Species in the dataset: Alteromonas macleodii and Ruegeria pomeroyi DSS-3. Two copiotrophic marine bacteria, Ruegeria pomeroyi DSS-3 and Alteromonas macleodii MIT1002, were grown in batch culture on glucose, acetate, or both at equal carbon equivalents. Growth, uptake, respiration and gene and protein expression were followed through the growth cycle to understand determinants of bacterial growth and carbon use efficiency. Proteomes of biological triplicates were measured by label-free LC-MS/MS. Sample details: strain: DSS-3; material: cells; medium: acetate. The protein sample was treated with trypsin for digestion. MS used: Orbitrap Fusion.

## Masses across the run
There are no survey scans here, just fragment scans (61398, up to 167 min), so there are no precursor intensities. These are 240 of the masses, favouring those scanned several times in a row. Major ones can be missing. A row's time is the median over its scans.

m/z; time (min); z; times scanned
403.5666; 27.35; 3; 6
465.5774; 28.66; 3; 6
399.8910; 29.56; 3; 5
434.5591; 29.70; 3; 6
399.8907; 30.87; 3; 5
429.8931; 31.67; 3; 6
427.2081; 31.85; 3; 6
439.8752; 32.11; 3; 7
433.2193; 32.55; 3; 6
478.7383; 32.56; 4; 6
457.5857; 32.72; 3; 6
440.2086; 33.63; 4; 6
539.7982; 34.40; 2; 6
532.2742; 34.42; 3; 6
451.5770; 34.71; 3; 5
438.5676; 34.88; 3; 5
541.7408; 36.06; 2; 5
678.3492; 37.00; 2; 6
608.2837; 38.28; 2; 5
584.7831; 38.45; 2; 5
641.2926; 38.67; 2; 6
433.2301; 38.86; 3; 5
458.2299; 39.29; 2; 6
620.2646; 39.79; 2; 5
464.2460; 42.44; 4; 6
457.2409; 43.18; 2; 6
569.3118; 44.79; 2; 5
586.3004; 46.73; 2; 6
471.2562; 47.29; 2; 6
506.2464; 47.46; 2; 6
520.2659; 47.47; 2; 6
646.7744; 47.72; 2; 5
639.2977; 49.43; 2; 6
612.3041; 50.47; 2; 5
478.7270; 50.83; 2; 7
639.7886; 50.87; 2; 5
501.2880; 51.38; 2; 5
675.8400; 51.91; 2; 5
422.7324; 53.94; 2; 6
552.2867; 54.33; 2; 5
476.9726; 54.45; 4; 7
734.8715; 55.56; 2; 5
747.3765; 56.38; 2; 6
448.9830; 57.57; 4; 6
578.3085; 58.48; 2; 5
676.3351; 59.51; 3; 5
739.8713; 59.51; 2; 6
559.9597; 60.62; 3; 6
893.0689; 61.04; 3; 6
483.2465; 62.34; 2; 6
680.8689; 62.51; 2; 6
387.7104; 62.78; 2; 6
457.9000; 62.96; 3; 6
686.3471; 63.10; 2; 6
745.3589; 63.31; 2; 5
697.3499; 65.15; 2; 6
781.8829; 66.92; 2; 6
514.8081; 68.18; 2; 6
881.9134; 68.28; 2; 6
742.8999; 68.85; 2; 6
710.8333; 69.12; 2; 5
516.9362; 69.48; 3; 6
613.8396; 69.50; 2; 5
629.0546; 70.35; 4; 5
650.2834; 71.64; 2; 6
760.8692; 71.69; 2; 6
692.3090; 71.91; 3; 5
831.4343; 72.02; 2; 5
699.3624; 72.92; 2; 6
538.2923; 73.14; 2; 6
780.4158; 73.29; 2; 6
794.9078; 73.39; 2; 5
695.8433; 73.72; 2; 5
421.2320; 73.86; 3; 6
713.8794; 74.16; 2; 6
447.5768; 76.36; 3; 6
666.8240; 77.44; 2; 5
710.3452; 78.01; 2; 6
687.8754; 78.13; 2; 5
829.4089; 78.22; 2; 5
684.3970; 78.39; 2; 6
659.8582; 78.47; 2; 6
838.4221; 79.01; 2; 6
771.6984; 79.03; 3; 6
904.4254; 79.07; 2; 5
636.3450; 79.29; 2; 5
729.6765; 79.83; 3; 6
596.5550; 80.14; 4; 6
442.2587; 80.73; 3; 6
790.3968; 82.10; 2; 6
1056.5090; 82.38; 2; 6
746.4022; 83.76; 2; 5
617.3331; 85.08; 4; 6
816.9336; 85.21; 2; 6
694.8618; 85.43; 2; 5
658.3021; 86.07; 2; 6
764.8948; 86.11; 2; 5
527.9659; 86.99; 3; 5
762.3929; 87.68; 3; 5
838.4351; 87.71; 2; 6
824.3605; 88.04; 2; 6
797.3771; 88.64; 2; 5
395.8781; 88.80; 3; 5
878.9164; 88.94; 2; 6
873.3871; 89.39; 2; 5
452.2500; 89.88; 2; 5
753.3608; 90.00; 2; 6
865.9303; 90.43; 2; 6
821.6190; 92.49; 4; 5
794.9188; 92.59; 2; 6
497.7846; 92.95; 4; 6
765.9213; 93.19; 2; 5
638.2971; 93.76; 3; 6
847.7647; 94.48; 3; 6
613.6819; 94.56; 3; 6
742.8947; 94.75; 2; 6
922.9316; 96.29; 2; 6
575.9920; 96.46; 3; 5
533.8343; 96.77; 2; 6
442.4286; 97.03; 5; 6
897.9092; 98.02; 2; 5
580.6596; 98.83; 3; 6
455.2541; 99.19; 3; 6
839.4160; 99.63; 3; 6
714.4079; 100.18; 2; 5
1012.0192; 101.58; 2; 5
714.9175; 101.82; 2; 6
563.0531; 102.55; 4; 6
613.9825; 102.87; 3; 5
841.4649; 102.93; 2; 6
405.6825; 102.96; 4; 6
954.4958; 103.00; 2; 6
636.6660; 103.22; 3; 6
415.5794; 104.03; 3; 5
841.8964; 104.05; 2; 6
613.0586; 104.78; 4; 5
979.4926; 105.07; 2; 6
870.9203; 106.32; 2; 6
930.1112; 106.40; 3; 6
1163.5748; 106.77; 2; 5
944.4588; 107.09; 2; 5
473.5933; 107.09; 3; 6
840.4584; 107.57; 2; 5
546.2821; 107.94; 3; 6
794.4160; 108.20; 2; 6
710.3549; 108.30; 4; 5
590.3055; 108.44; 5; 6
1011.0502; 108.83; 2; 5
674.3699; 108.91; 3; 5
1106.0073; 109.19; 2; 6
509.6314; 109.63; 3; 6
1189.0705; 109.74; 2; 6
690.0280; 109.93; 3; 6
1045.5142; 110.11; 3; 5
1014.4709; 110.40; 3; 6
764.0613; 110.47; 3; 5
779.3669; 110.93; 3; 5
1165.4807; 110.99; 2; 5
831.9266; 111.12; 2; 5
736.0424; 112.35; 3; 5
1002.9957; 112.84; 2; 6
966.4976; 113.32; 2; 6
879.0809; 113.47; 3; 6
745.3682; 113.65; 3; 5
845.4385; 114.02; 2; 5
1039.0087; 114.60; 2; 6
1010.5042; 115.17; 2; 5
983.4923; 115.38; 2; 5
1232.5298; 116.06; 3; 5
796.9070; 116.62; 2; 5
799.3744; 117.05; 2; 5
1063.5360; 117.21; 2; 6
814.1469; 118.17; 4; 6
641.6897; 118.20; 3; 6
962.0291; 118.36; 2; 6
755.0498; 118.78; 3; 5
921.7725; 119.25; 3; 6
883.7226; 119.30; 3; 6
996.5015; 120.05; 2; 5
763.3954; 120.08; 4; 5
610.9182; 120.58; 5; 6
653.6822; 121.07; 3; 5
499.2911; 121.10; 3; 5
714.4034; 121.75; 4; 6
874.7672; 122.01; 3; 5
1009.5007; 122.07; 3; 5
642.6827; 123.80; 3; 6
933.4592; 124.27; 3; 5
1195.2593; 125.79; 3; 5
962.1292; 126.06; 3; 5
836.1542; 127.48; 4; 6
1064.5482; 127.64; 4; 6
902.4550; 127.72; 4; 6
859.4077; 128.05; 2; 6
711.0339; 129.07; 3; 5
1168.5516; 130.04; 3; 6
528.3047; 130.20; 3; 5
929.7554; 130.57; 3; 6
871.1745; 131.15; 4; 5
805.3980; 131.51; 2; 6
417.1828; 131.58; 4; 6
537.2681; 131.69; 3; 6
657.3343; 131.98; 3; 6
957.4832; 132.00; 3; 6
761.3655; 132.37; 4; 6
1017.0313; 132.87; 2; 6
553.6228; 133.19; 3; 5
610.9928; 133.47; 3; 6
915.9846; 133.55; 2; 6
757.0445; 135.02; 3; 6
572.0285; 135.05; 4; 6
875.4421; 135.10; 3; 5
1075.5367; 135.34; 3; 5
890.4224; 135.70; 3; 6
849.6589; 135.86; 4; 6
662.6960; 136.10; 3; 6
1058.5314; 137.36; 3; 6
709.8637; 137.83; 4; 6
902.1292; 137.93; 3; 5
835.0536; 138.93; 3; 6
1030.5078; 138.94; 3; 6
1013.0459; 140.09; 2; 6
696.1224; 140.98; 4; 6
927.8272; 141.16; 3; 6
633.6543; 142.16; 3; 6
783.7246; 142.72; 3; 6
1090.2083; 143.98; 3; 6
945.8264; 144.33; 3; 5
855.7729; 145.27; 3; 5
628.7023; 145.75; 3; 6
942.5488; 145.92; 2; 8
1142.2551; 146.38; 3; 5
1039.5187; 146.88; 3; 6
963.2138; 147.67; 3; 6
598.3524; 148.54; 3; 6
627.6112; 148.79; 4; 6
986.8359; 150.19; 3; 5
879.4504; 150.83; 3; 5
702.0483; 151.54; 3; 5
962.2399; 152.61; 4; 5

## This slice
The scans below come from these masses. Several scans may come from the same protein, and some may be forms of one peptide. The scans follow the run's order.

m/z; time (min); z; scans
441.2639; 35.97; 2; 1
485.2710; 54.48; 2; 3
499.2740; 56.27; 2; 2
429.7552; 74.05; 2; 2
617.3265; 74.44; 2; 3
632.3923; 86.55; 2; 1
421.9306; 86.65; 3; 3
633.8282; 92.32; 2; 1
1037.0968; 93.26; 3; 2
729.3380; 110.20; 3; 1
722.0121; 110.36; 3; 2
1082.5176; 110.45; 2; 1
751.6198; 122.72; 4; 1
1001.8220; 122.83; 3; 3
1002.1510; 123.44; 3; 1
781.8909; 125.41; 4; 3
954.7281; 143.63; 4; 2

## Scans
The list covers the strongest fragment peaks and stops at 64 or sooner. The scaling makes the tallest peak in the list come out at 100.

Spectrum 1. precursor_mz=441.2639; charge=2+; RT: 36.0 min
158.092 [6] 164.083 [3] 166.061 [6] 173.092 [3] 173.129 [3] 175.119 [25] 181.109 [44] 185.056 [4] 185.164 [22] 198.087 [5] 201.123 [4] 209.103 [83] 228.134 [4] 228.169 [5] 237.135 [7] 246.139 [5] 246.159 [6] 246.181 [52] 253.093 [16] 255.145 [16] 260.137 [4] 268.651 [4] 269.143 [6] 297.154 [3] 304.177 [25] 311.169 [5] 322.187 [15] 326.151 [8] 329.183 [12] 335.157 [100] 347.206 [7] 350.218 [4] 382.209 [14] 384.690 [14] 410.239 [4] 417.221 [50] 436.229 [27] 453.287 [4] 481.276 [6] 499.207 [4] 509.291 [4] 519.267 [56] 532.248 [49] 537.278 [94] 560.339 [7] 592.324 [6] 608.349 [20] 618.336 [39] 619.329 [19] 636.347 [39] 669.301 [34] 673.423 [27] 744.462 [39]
Possible sequences:
1) HALNTVVK: 99%
From: Glutamine synthetase family protein (SPO1302, Q5LTW0)
Assignments: 246.181 y2; 560.339 y5; 673.423 y6; 744.462 y7; 209.103 b2; 322.187 b3; 436.229 b4; 537.278 b5; 269.143 b5++; 636.347 b6; 228.169 y2-H2O; 304.177 b3-H2O; 519.267 b5-H2O; 260.137 b5-H2O++; 618.336 b6-H2O; 181.109 a2; 608.349 a6; 173.129 TV-CO internal; 201.123 TV internal; 228.134 LN internal; 311.169 LNT-H2O internal; 329.183 LNT internal

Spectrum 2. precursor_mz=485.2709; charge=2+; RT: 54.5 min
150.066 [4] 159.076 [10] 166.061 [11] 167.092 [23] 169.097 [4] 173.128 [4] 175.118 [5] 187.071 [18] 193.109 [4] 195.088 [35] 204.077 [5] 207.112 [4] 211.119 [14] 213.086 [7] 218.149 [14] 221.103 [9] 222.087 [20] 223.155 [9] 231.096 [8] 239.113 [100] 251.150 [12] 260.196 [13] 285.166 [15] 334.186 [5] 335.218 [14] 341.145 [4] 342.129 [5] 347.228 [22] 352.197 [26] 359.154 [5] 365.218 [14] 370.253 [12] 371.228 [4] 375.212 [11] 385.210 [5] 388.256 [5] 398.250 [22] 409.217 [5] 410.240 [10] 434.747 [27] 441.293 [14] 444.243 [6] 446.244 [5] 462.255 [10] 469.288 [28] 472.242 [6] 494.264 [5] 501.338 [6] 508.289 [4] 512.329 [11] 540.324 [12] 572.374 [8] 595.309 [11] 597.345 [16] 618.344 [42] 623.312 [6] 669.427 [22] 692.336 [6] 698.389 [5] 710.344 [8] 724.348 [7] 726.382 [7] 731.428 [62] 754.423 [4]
Possible sequences:
1) THLGVDSLK: 99%
From: Amidophosphoribosyltransferase (purF, Q5LQ19)
Assignments: 260.196 y2; 347.228 y3; 462.255 y4; 618.344 y6; 731.428 y7; 434.747 y8++; 239.113 b2; 352.197 b3; 409.217 b4; 508.289 b5; 623.312 b6; 710.344 b7; 444.243 y4-H2O; 221.103 b2-H2O; 334.186 b3-H2O; 692.336 b7-H2O; 211.119 a2; 223.155 HL-CO internal; 251.150 HL internal; 359.154 GVDS internal; 385.210 LGVD internal
Likely co-fragmented peptide: ADNPAIQIK [z=2] - 187.071 b2; 388.256 y3; 501.338 y4; 572.374 y5; 669.427 y6

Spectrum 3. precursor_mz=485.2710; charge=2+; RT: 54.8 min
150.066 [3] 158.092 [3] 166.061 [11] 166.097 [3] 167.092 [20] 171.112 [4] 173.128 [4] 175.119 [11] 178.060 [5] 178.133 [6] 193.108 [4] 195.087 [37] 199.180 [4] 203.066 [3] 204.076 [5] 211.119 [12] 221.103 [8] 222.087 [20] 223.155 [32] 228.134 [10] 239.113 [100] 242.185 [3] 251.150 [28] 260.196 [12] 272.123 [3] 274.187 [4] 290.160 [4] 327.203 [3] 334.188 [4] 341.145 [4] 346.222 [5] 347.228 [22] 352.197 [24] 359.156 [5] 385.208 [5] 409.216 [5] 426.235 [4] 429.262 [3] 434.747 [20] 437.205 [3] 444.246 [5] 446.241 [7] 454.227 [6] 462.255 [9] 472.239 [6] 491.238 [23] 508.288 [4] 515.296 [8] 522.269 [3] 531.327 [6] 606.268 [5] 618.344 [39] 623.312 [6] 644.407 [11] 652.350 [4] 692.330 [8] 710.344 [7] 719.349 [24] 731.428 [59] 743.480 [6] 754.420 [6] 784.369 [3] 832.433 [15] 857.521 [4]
Same precursor as scan 2 and at about the same time. The peaks in common include that scan's b6, b7, y2, y3, y4, y6, y7 and y8++.
Possible sequences:
1) THLGVDSLK: 99%
From: Amidophosphoribosyltransferase (purF, Q5LQ19)
Assignments: 260.196 y2; 347.228 y3; 462.255 y4; 618.344 y6; 731.428 y7; 434.747 y8++; 239.113 b2; 352.197 b3; 409.216 b4; 508.288 b5; 623.312 b6; 710.344 b7; 242.185 y2-H2O; 444.246 y4-H2O; 426.235 y8-NH3++; 221.103 b2-H2O; 334.188 b3-H2O; 692.330 b7-H2O; 211.119 a2; 171.112 LG internal; 203.066 DS internal; 272.123 GVD internal; 359.156 GVDS internal; 385.208 LGVD internal
Likely co-fragmented peptide: HLLDMGQR [z=2] - 175.119 y1; 251.150 b2; 491.238 y4; 606.268 y5; 719.349 y6; 832.433 y7

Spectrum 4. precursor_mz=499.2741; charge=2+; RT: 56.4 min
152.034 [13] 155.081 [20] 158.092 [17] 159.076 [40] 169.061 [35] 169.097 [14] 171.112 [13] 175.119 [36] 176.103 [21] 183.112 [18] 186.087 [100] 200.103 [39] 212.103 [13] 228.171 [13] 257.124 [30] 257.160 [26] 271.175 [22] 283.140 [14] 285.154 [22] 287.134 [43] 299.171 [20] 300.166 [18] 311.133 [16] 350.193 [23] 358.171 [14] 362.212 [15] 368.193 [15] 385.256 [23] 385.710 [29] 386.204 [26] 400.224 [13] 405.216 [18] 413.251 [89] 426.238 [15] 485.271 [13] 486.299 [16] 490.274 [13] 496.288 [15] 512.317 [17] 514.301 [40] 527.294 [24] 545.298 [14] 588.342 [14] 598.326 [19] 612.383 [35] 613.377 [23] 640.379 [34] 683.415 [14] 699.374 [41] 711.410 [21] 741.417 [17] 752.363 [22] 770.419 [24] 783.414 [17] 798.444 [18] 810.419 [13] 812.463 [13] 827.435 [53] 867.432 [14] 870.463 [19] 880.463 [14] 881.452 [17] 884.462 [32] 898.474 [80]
Possible sequences: unidentified

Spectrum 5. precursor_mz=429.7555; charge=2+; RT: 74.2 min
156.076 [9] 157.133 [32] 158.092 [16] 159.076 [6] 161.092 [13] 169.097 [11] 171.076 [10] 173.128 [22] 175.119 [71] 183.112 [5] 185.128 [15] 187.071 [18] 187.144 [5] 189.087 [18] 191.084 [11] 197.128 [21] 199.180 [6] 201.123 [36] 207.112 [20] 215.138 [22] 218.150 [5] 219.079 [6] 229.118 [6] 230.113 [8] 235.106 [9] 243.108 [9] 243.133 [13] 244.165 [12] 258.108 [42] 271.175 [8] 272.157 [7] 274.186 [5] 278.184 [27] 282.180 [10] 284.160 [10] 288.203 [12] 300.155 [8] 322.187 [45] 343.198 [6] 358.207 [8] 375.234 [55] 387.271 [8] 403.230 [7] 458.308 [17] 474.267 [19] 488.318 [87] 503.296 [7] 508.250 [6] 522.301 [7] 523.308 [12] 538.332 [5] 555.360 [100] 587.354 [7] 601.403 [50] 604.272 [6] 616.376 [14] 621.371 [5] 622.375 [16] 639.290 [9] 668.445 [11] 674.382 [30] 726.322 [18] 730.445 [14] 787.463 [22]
Possible sequences:
1) AGEILSLR: 99%
From: Glutamine synthetase family protein (SPO1302, Q5LTW0)
Assignments: 175.119 y1; 288.203 y2; 375.234 y3; 488.318 y4; 601.403 y5; 730.445 y6; 787.463 y7; 258.108 b3; 158.092 y1-NH3; 271.175 y2-NH3; 358.207 y3-NH3; 230.113 a3; 300.155 GEI internal
Likely co-fragmented peptide: TSLPALVR [z=2] - 189.087 b2; 274.186 y2; 387.271 y3; 458.308 y4; 555.360 y5; 668.445 y6

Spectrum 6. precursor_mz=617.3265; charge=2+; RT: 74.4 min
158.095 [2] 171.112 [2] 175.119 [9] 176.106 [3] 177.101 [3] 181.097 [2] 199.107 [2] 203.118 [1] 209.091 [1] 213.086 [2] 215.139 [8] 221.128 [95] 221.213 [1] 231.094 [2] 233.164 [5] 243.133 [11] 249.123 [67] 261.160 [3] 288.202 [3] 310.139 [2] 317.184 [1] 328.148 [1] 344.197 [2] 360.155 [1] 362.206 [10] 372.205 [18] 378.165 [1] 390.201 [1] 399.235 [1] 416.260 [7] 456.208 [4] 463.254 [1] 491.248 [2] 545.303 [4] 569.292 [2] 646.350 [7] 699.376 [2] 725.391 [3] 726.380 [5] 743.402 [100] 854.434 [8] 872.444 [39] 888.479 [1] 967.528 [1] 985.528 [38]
Possible sequences:
1) TFIEPTEQIR: 99%
From: Amidophosphoribosyltransferase (purF, Q5LQ19)
Assignments: 175.119 y1; 288.202 y2; 416.260 y3; 545.303 y4; 646.350 y5; 743.402 y6; 372.205 y6++; 872.444 y7; 985.528 y8; 249.123 b2; 362.206 b3; 491.248 b4; 399.235 y3-NH3; 725.391 y6-H2O; 726.380 y6-NH3; 854.434 y7-H2O; 344.197 b3-H2O; 221.128 a2; 463.254 a4; 171.112 PT-CO internal; 181.097 PT-H2O internal; 199.107 PT internal; 213.086 TE-H2O internal; 215.139 IE-CO internal; 231.094 TE internal; 233.164 FI-CO internal; 243.133 IE internal; 261.160 FI internal; 310.139 EPT-H2O internal; 328.148 EPT internal; 390.201 FIE internal; 456.208 PTEQ internal; 569.292 PTEQI internal

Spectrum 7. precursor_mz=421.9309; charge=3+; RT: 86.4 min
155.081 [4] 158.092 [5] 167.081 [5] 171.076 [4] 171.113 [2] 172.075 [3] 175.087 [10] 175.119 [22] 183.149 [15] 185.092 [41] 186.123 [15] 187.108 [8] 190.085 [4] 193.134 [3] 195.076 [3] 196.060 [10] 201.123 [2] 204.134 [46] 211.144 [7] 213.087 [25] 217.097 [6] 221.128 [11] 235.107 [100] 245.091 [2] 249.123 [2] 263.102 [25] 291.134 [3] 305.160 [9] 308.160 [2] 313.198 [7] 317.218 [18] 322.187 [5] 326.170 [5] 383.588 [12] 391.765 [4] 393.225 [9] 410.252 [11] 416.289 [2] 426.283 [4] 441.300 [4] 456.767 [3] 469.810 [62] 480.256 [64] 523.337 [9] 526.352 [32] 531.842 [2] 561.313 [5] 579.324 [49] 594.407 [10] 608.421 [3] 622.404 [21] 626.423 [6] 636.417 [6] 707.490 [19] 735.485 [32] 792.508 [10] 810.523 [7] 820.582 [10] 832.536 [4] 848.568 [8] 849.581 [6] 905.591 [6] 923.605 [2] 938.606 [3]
Possible sequences:
1) DPLGVRPLVLGK: 99%
From: Amidophosphoribosyltransferase (purF, Q5LQ19)
Assignments: 204.134 y2; 317.218 y3; 416.289 y4; 626.423 y6; 391.765 y7++; 441.300 y8++; 938.606 y9; 469.810 y9++; 526.352 y10++; 383.588 y11+++; 213.087 b2; 326.170 b3; 186.123 y2-H2O; 187.108 y2-NH3; 195.076 b2-H2O; 308.160 b3-H2O; 185.092 a2; 313.198 GVR internal; 410.252 GVRP internal; 426.283 LGVR internal; 523.337 PLGVR internal

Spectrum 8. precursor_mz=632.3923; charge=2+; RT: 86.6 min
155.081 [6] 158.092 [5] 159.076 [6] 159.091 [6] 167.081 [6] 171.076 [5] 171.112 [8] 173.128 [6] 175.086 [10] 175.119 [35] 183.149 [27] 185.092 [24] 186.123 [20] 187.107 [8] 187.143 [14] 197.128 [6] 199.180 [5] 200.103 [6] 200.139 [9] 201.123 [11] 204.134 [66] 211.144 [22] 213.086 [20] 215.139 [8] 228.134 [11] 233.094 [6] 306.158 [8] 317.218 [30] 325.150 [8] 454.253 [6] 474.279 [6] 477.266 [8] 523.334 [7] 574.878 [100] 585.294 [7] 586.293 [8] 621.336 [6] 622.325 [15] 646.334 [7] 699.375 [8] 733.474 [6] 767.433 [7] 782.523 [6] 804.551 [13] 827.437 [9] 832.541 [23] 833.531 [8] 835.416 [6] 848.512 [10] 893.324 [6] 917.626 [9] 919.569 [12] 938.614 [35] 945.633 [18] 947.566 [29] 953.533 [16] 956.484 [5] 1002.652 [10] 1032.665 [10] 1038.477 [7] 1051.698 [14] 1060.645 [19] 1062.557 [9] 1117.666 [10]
Same neutral mass as scan 7, in a different charge state and at about the same time. Shared peaks include that scan's b2, y2, y3 and y9.
Possible sequences:
1) DPLGVRPLVLGK: 99%
From: Amidophosphoribosyltransferase (purF, Q5LQ19)
Assignments: 204.134 y2; 317.218 y3; 782.523 y7; 938.614 y9; 1051.698 y10; 574.878 y11++; 213.086 b2; 947.566 b9; 1060.645 b10; 1117.666 b11; 186.123 y2-H2O; 187.107 y2-NH3; 621.336 b6-NH3; 185.092 a2; 919.569 a9; 171.112 LG internal; 183.149 PL-CO internal; 211.144 PL internal; 523.334 PLGVR internal

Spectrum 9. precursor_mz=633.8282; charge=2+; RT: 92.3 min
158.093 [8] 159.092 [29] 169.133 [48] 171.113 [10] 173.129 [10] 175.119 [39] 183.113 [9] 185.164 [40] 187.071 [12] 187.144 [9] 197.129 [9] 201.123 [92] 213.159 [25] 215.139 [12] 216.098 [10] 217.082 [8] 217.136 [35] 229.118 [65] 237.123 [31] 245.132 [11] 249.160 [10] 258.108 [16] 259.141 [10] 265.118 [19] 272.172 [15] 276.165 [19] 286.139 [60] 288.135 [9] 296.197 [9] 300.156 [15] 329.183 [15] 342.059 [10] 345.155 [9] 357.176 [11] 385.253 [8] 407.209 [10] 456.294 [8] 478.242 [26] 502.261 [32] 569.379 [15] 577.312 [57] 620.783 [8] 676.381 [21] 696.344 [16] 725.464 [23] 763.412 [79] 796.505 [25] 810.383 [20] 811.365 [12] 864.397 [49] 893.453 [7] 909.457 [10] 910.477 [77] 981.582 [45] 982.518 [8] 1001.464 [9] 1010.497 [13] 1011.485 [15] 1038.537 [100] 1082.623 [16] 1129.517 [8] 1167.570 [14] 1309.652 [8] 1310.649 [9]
Possible sequences:
1) VEGAFSVVAMTR: 99%
From: Amidophosphoribosyltransferase (purF, Q5LQ19)
Assignments: 175.119 y1; 276.165 y2; 407.209 y3; 478.242 y4; 577.312 y5; 676.381 y6; 763.412 y7; 910.477 y8; 1038.537 y10; 1167.570 y11; 229.118 b2; 286.139 b3; 357.176 b4; 158.093 y1-NH3; 259.141 y2-NH3; 893.453 y8-NH3; 201.123 a2; 329.183 a4; 171.113 VA internal; 187.071 EG internal; 258.108 EGA internal

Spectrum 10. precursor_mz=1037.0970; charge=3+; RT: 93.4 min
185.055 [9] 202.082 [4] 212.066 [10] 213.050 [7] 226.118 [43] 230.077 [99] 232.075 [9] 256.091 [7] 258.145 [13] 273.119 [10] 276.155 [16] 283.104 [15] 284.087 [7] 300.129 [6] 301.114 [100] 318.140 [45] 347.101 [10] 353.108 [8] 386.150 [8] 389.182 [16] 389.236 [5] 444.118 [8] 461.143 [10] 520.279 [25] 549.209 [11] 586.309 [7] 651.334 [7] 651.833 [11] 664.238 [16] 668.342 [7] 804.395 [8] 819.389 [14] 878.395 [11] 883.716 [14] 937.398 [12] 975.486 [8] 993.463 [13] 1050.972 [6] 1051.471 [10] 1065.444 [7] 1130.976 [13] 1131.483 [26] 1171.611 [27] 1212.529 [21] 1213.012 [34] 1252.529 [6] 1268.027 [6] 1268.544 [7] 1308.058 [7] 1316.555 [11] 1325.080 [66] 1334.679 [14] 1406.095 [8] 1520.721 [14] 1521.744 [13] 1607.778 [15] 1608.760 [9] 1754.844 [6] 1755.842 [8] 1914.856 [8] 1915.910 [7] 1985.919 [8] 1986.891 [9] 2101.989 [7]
Possible sequences:
1) DNAC(cam)PQYC(cam)DAC(cam)FSGEYPVRPSDMIEK: 99%
From: Amidophosphoribosyltransferase (purF, Q5LQ19)
Assignments: 276.155 y2; 389.236 y3; 520.279 y4; 819.389 y7; 975.486 y8; 1171.611 y10; 586.309 y10++; 1334.679 y11; 1520.721 y13; 1607.778 y14; 804.395 y14++; 1754.844 y15; 1914.856 y16; 1985.919 y17; 993.463 y17++; 1050.972 y18++; 1130.976 y19++; 1212.529 y20++; 1325.080 y22++; 230.077 b2; 301.114 b3; 461.143 b4; 258.145 y2-H2O; 1268.027 y21-NH3++; 1316.555 y22-NH3++; 212.066 b2-H2O; 213.050 b2-NH3; 283.104 b3-H2O; 284.087 b3-NH3; 444.118 b4-NH3; 202.082 a2; 273.119 a3; 226.118 PQ internal; 232.075 AC(cam) internal; 347.101 C(cam)DA internal; 386.150 C(cam)PQ internal; 389.182 PQY internal; 549.209 C(cam)PQY internal; 664.238 PQYC(cam)D internal; 1051.471 y18++ M+1; 1131.483 y19++ M+1; 1755.842 y15 M+1

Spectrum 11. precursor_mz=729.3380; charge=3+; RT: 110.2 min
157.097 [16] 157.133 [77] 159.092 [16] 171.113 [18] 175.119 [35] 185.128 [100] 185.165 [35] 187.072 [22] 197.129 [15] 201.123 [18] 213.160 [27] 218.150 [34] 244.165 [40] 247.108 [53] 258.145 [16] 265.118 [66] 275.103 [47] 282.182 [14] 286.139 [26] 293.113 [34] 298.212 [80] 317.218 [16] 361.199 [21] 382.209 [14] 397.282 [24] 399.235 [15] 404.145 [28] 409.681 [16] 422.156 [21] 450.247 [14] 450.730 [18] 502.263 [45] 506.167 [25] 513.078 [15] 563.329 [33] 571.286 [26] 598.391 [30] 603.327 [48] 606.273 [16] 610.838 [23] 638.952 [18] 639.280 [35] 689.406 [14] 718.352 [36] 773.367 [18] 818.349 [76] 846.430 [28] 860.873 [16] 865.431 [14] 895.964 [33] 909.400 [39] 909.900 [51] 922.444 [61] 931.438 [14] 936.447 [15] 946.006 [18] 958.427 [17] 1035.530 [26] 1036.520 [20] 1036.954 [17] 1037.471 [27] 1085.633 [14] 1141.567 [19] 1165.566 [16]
Possible sequences:
1) IASPPTAWPC(cam)FYGVDTPER and a sodium ion in place of a proton (+21.982 Da), position not fixed by the fragments: 40%
From: Amidophosphoribosyltransferase (purF, Q5LQ19), if the peptide is right
Assignments: 175.119 y1; 502.263 y4; 958.427 y8; 860.873 y14++; 909.400 y15++; 638.952 y16+++; 1036.954 y18++; 185.128 b2; 157.133 a2; 244.165 a3; 159.092 imm(W); 909.900 y15++ M+1

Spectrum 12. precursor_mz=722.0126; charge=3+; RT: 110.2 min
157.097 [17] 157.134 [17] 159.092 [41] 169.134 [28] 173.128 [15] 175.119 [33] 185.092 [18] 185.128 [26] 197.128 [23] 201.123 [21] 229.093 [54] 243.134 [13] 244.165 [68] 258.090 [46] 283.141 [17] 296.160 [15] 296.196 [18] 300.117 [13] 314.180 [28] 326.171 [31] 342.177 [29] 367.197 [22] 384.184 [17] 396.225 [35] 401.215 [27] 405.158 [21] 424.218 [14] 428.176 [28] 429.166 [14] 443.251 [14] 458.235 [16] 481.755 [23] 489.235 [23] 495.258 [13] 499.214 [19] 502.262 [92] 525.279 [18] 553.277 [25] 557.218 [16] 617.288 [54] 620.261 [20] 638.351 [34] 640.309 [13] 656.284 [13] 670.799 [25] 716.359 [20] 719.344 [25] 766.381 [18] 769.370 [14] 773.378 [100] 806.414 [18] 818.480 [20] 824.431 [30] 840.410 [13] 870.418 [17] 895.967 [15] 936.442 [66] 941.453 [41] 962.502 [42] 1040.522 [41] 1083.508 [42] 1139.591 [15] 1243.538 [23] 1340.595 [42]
Possible sequences:
1) IASPPTAWPC(cam)FYGVDTPER: 99%
From: Amidophosphoribosyltransferase (purF, Q5LQ19)
Assignments: 175.119 y1; 401.215 y3; 502.262 y4; 617.288 y5; 716.359 y6; 773.378 y7; 936.442 y8; 1083.508 y9; 1243.538 y10; 1340.595 y11; 670.799 y11++; 185.128 b2; 638.351 b7; 824.431 b8; 384.184 y3-NH3; 806.414 b8-H2O; 157.134 a2; 244.165 a3; 157.097 GV internal; 185.092 SP internal; 258.090 PC(cam) internal; 296.160 PPT internal; 367.197 PPTA internal; 405.158 PC(cam)F internal; 553.277 PPTAW internal; 159.092 imm(W)
Likely co-fragmented peptide: GGNLVPSDEQVVITAEHVVTASGNHAQR [z=4] - 229.093 b3; 342.177 b4; 769.370 y7; 840.410 y8; 941.453 y9; 1040.522 y10; 1139.591 y11

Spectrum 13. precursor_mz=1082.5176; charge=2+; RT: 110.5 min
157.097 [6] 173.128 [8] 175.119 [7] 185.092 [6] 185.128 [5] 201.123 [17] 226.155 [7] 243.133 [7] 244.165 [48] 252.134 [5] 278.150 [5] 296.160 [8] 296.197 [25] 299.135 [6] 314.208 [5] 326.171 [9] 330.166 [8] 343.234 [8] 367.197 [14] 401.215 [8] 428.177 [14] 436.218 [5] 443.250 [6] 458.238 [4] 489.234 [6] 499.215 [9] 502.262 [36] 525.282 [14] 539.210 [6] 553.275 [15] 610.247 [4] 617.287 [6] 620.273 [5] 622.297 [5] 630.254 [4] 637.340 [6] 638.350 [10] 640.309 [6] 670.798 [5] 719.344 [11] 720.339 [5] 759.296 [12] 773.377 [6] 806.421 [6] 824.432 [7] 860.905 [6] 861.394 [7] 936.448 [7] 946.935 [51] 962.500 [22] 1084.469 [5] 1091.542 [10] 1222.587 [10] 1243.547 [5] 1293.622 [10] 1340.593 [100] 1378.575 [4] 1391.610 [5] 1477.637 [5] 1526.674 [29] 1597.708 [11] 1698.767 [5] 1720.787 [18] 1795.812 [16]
The same neutral mass as scan 12, in a different charge state and at about the same time. Shared peaks include scan 12's y3, y4, y5, y7, y8, y10, y11 and y11++.
Possible sequences:
1) IASPPTAWPC(cam)FYGVDTPER: 90%
From: Amidophosphoribosyltransferase (purF, Q5LQ19)
Assignments: 175.119 y1; 401.215 y3; 502.262 y4; 617.287 y5; 773.377 y7; 936.448 y8; 1243.547 y10; 1340.593 y11; 670.798 y11++; 1526.674 y12; 1597.708 y13; 1698.767 y14; 1795.812 y15; 946.935 y16++; 185.128 b2; 638.350 b7; 824.432 b8; 806.421 b8-H2O; 244.165 a3; 157.097 GV internal; 185.092 SP internal; 278.150 PPT-H2O internal; 296.160 PPT internal; 367.197 PPTA internal; 553.275 PPTAW internal

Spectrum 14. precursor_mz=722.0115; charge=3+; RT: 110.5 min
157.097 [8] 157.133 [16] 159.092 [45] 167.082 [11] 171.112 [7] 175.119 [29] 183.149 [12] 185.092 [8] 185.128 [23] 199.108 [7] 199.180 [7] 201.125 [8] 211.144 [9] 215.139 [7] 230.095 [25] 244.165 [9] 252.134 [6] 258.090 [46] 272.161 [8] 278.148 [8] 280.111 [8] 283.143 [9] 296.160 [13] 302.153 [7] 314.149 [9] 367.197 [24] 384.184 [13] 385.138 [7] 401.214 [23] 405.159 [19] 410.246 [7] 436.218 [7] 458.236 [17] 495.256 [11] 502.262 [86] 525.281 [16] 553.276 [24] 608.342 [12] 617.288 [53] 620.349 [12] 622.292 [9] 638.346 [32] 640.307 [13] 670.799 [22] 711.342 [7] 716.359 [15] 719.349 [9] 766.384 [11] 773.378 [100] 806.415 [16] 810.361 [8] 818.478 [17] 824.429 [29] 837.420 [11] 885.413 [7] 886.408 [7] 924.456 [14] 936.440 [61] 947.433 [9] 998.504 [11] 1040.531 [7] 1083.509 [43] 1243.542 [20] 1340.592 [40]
Same precursor as scan 12 and at about the same time. Shared peaks include that scan's y5, y6, y7, y8, y9, y10, y11 and y11++.
Possible sequences:
1) IASPPTAWPC(cam)FYGVDTPER: 99%
From: Amidophosphoribosyltransferase (purF, Q5LQ19)
Assignments: 175.119 y1; 401.214 y3; 502.262 y4; 617.288 y5; 716.359 y6; 773.378 y7; 936.440 y8; 1083.509 y9; 1243.542 y10; 1340.592 y11; 670.799 y11++; 185.128 b2; 272.161 b3; 638.346 b7; 824.429 b8; 384.184 y3-NH3; 806.415 b8-H2O; 157.133 a2; 244.165 a3; 157.097 GV internal; 167.082 SP-H2O internal; 171.112 PT-CO internal; 185.092 SP internal; 199.108 PT internal; 230.095 PC(cam)-CO internal; 258.090 PC(cam) internal; 278.148 PPT-H2O internal; 296.160 PPT internal; 367.197 PPTA internal; 405.159 PC(cam)F internal; 553.276 PPTAW internal; 159.092 imm(W)

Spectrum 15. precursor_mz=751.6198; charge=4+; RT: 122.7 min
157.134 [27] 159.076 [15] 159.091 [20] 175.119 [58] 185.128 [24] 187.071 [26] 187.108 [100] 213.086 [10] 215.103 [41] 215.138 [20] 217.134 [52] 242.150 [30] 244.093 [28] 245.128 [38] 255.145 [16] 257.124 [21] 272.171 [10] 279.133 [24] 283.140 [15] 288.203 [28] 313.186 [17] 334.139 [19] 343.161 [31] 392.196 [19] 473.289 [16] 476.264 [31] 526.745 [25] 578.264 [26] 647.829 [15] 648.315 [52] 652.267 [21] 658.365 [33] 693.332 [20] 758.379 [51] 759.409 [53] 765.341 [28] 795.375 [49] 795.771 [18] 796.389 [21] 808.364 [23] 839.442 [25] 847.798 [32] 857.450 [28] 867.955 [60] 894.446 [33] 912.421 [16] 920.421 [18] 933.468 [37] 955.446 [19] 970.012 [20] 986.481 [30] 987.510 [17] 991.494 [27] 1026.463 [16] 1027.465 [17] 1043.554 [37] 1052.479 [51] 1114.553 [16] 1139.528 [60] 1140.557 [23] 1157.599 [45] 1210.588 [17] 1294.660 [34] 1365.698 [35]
Possible sequences:
1) DVQPFFGEFAMGGAAIAHNGNITNANALR: 99%
From: Amidophosphoribosyltransferase (purF, Q5LQ19)
Assignments: 175.119 y1; 288.203 y2; 473.289 y4; 658.365 y6; 759.409 y7; 1043.554 y10; 1157.599 y11; 1294.660 y12; 647.829 y12++; 1365.698 y13; 839.442 y17++; 867.955 y18++; 933.468 y19++; 215.103 b2; 343.161 b3; 920.421 b8; 1140.557 y11-NH3; 187.108 a2; 257.124 ANA internal; 313.186 GAAI internal; 334.139 FGE internal; 392.196 PFF internal; 578.264 PFFGE internal

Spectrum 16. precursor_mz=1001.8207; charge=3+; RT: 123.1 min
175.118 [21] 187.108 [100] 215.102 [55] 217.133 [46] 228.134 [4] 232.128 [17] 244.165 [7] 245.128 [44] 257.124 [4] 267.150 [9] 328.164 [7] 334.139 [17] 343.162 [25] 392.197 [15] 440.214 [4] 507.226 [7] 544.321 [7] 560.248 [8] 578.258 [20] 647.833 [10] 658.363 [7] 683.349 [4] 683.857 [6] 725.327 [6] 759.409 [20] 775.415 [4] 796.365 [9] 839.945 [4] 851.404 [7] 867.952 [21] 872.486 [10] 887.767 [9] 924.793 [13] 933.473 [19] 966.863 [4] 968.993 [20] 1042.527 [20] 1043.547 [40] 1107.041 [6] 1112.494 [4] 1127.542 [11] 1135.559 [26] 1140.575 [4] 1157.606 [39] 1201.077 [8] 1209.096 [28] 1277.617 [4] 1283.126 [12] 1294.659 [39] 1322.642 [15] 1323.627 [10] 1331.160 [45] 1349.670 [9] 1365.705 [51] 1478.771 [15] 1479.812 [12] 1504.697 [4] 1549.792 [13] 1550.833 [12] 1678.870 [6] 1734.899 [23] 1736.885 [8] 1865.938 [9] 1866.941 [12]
The same neutral mass as scan 15, at another charge and at about the same time. Shared peaks include scan 15's y7, y10, y11, y12, y12++, y13, y18++ and y19++.
Possible sequences:
1) DVQPFFGEFAMGGAAIAHNGNITNANALR: 99%
From: Amidophosphoribosyltransferase (purF, Q5LQ19)
Assignments: 175.118 y1; 544.321 y5; 658.363 y6; 759.409 y7; 872.486 y8; 1043.547 y10; 1157.606 y11; 1294.659 y12; 647.833 y12++; 1365.705 y13; 683.349 y13++; 1478.771 y14; 775.415 y15++; 1734.899 y18; 867.952 y18++; 1865.938 y19; 933.473 y19++; 968.993 y20++; 1042.527 y21++; 1107.041 y22++; 1135.559 y23++; 1209.096 y24++; 1331.160 y26++; 887.767 y26+++; 215.102 b2; 343.162 b3; 440.214 b4; 1140.575 y11-NH3; 1322.642 y26-NH3++; 187.108 a2; 217.133 PF-CO internal; 228.134 VQ internal; 245.128 PF internal; 257.124 ANA internal; 334.139 FGE internal; 392.197 PFF internal; 578.258 PFFGE internal; 725.327 PFFGEF internal; 683.857 y13++ M+1; 1866.941 y19 M+1

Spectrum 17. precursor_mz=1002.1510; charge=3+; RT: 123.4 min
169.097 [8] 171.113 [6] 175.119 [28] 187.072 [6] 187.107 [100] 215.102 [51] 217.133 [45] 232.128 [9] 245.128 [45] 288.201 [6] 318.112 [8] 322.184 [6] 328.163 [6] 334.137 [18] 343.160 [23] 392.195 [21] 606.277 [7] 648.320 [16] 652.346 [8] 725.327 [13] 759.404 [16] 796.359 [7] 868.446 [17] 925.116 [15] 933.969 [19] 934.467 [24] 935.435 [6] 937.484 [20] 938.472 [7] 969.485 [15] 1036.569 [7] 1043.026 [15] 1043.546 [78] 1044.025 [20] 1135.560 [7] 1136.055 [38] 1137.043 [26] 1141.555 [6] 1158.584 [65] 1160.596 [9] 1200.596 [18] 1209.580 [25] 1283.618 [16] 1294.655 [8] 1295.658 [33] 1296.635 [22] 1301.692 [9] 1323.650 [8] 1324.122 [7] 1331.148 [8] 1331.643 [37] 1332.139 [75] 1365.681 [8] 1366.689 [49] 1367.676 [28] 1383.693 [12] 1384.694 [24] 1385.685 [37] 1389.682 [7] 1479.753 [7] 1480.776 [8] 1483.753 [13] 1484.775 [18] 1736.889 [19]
Compared with scan 15, the neutral mass is about 0.98 Da heavier. The peaks in common include that scan's b2, b3, y1, y2, y7 and y10. Shifted by that mass, divided by the ion's charge: scan 15's y11 to 1158.584, y12 to 1295.658, y12++ to 648.320, y13 to 1366.689, y18++ to 868.446.
Possible sequences:
1) DVQPFFGEFAMGGAAIAHN(deam)GNITNANALR: 98%
From: Amidophosphoribosyltransferase (purF, Q5LQ19)
Assignments: 175.119 y1; 288.201 y2; 759.404 y7; 1043.546 y10; 1158.584 y11; 1295.658 y12; 648.320 y12++; 1366.689 y13; 1479.753 y14; 868.446 y18++; 933.969 y19++; 969.485 y20++; 1043.026 y21++; 1136.055 y23++; 1209.580 y24++; 1331.643 y26++; 215.102 b2; 343.160 b3; 1141.555 y11-NH3; 1200.596 y24-H2O++; 187.107 a2; 187.072 GE internal; 217.133 PF-CO internal; 245.128 PF internal; 322.184 IAH internal; 334.137 FGE internal; 392.195 PFF internal; 725.327 PFFGEF internal; 934.467 y19++ M+1; 1332.139 y26++ M+1

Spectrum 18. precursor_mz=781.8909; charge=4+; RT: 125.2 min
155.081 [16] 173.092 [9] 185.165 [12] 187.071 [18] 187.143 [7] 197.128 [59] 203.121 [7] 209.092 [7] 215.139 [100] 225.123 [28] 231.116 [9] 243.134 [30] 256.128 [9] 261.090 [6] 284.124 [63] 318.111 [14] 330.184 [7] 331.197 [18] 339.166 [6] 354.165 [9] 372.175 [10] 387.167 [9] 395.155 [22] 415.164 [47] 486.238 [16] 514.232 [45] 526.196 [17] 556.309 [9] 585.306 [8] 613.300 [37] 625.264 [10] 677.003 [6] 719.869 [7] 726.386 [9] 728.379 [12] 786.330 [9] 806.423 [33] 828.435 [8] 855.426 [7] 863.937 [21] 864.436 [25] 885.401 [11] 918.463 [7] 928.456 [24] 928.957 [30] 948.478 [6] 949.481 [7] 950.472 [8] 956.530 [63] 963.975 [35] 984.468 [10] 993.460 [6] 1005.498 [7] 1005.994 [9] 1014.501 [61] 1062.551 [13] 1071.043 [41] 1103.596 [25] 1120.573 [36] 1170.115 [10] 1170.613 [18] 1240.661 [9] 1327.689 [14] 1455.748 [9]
Possible sequences:
1) EIEPGEMVVITAEDGVQSHFPFRPQPSK: 99%
From: Amidophosphoribosyltransferase (purF, Q5LQ19)
Assignments: 331.197 y3; 556.309 y5; 956.530 y8; 1103.596 y9; 1240.661 y10; 1327.689 y11; 1455.748 y12; 728.379 y12++; 806.423 y14++; 863.937 y15++; 928.456 y16++; 963.975 y17++; 1014.501 y18++; 1071.043 y19++; 1120.573 y20++; 1170.115 y21++; 918.463 y25+++; 243.134 b2; 372.175 b3; 786.330 b7; 885.401 b8; 984.468 b9; 719.869 y12-NH3++; 855.426 y15-NH3++; 1005.498 y18-H2O++; 1005.994 y18-NH3++; 225.123 b2-H2O; 354.165 b3-H2O; 215.139 a2; 155.081 PG internal; 173.092 TA internal; 187.071 GE internal; 203.121 MV-CO internal; 231.116 MV internal; 261.090 EM internal; 284.124 EPG internal; 318.111 GEM internal; 330.184 MVV internal; 415.164 PGEM internal; 514.232 PGEMV internal; 613.300 PGEMVV internal; 864.436 y15++ M+1; 928.957 y16++ M+1; 1170.613 y21++ M+1

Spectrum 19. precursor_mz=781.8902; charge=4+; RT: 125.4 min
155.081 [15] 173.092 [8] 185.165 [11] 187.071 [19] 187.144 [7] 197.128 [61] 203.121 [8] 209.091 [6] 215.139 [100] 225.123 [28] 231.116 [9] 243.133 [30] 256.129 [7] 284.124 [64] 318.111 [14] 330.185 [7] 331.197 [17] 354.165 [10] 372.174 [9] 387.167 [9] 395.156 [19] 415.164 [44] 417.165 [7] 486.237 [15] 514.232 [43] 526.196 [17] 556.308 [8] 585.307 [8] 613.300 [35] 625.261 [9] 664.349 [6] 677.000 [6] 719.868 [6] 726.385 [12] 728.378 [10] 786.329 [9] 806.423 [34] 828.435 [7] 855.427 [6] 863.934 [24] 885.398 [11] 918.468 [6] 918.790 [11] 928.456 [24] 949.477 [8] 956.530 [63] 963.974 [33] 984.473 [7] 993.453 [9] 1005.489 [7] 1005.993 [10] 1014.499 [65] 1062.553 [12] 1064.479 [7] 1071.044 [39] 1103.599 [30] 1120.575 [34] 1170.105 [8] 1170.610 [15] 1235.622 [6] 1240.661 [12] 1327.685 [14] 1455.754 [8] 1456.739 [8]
The same precursor as scan 18 and at about the same time. Recurring here: scan 18's y15++, y16++, y17++, y18++, y19++, y20++, y21++ and y25+++.
Possible sequences:
1) EIEPGEMVVITAEDGVQSHFPFRPQPSK: 99%
From: Amidophosphoribosyltransferase (purF, Q5LQ19)
Assignments: 331.197 y3; 556.308 y5; 956.530 y8; 1103.599 y9; 1240.661 y10; 1327.685 y11; 664.349 y11++; 1455.754 y12; 728.378 y12++; 806.423 y14++; 863.934 y15++; 928.456 y16++; 963.974 y17++; 1014.499 y18++; 1071.044 y19++; 1120.575 y20++; 1170.105 y21++; 1235.622 y22++; 918.468 y25+++; 243.133 b2; 372.174 b3; 786.329 b7; 885.398 b8; 984.473 b9; 719.868 y12-NH3++; 855.427 y15-NH3++; 1005.489 y18-H2O++; 1005.993 y18-NH3++; 225.123 b2-H2O; 354.165 b3-H2O; 215.139 a2; 155.081 PG internal; 173.092 TA internal; 187.071 GE internal; 203.121 MV-CO internal; 231.116 MV internal; 284.124 EPG internal; 318.111 GEM internal; 330.185 MVV internal; 415.164 PGEM internal; 514.232 PGEMV internal; 613.300 PGEMVV internal; 1170.610 y21++ M+1

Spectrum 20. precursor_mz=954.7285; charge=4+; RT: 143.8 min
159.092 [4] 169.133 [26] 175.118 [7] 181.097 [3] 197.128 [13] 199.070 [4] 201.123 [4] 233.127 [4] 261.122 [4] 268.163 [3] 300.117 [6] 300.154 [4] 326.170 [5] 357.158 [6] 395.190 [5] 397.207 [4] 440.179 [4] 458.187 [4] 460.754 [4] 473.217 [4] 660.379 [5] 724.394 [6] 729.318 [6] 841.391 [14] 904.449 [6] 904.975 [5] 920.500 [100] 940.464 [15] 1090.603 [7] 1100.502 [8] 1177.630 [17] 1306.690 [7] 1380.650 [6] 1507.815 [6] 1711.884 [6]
Possible sequences:
1) ESPVEADLVC(cam)PVPDSGTPAAIGFSLESGIPYAMGIIR: 90%
From: Amidophosphoribosyltransferase (purF, Q5LQ19)
Assignments: 175.118 y1; 660.379 y6; 920.500 y8; 460.754 y8++; 1090.603 y10; 1177.630 y11; 1306.690 y12; 841.391 b8; 940.464 b9; 1100.502 b10; 199.070 b2-H2O; 395.190 b4-H2O; 169.133 PV-CO internal; 197.128 PV internal; 201.123 SL internal; 233.127 PY-CO internal; 261.122 PY internal; 268.163 GIP internal; 300.117 PDS internal; 300.154 VEA internal; 326.170 PVE internal; 357.158 VC(cam)P internal; 397.207 PVEA internal; 458.187 PDSGT internal

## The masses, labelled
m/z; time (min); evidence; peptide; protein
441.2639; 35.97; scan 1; HALNTVVK; Glutamine synthetase family protein (Q5LTW0)
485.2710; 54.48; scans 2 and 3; THLGVDSLK; purF
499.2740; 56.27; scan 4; unlabelled; -
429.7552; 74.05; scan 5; AGEILSLR; Glutamine synthetase family protein (Q5LTW0)
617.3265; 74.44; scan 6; TFIEPTEQIR; purF
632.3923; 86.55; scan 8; DPLGVRPLVLGK; purF
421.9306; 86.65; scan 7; DPLGVRPLVLGK; purF
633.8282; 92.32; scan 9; VEGAFSVVAMTR; purF
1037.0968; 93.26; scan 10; DNAC(cam)PQYC(cam)DAC(cam)FSGEYPVRPSDMIEK; purF
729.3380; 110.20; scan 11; IASPPTAWPC(cam)FYGVDTPER and a sodium ion in place of a proton (+21.982 Da), position not fixed by the fragments (only a guess); purF, if the peptide is right
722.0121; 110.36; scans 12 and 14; IASPPTAWPC(cam)FYGVDTPER; purF
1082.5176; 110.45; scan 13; IASPPTAWPC(cam)FYGVDTPER; purF
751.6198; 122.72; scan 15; DVQPFFGEFAMGGAAIAHNGNITNANALR; purF
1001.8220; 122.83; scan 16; DVQPFFGEFAMGGAAIAHNGNITNANALR; purF
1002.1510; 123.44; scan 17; DVQPFFGEFAMGGAAIAHN(deam)GNITNANALR; purF
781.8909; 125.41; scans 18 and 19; EIEPGEMVVITAEDGVQSHFPFRPQPSK; purF
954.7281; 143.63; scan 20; ESPVEADLVC(cam)PVPDSGTPAAIGFSLESGIPYAMGIIR; purF

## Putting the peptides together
- Scans 1 and 5: 2 peptides of Glutamine synthetase family protein (SPO1302, Q5LTW0). These scans cover residues 115-122 and 163-170 of its 446 residues.
- Scans 2, 3, 6, 7, 8, 9, 10, 12, 13, 14, 15, 16, 17, 18, 19 and 20: 9 peptides of Amidophosphoribosyltransferase (purF, Q5LQ19). These scans cover residues 108-136, 178-189, 197-208, 232-259, 294-330, 337-346, 398-416, 431-439 and 457-482 of its 490 residues. Scan 11 may belong here too.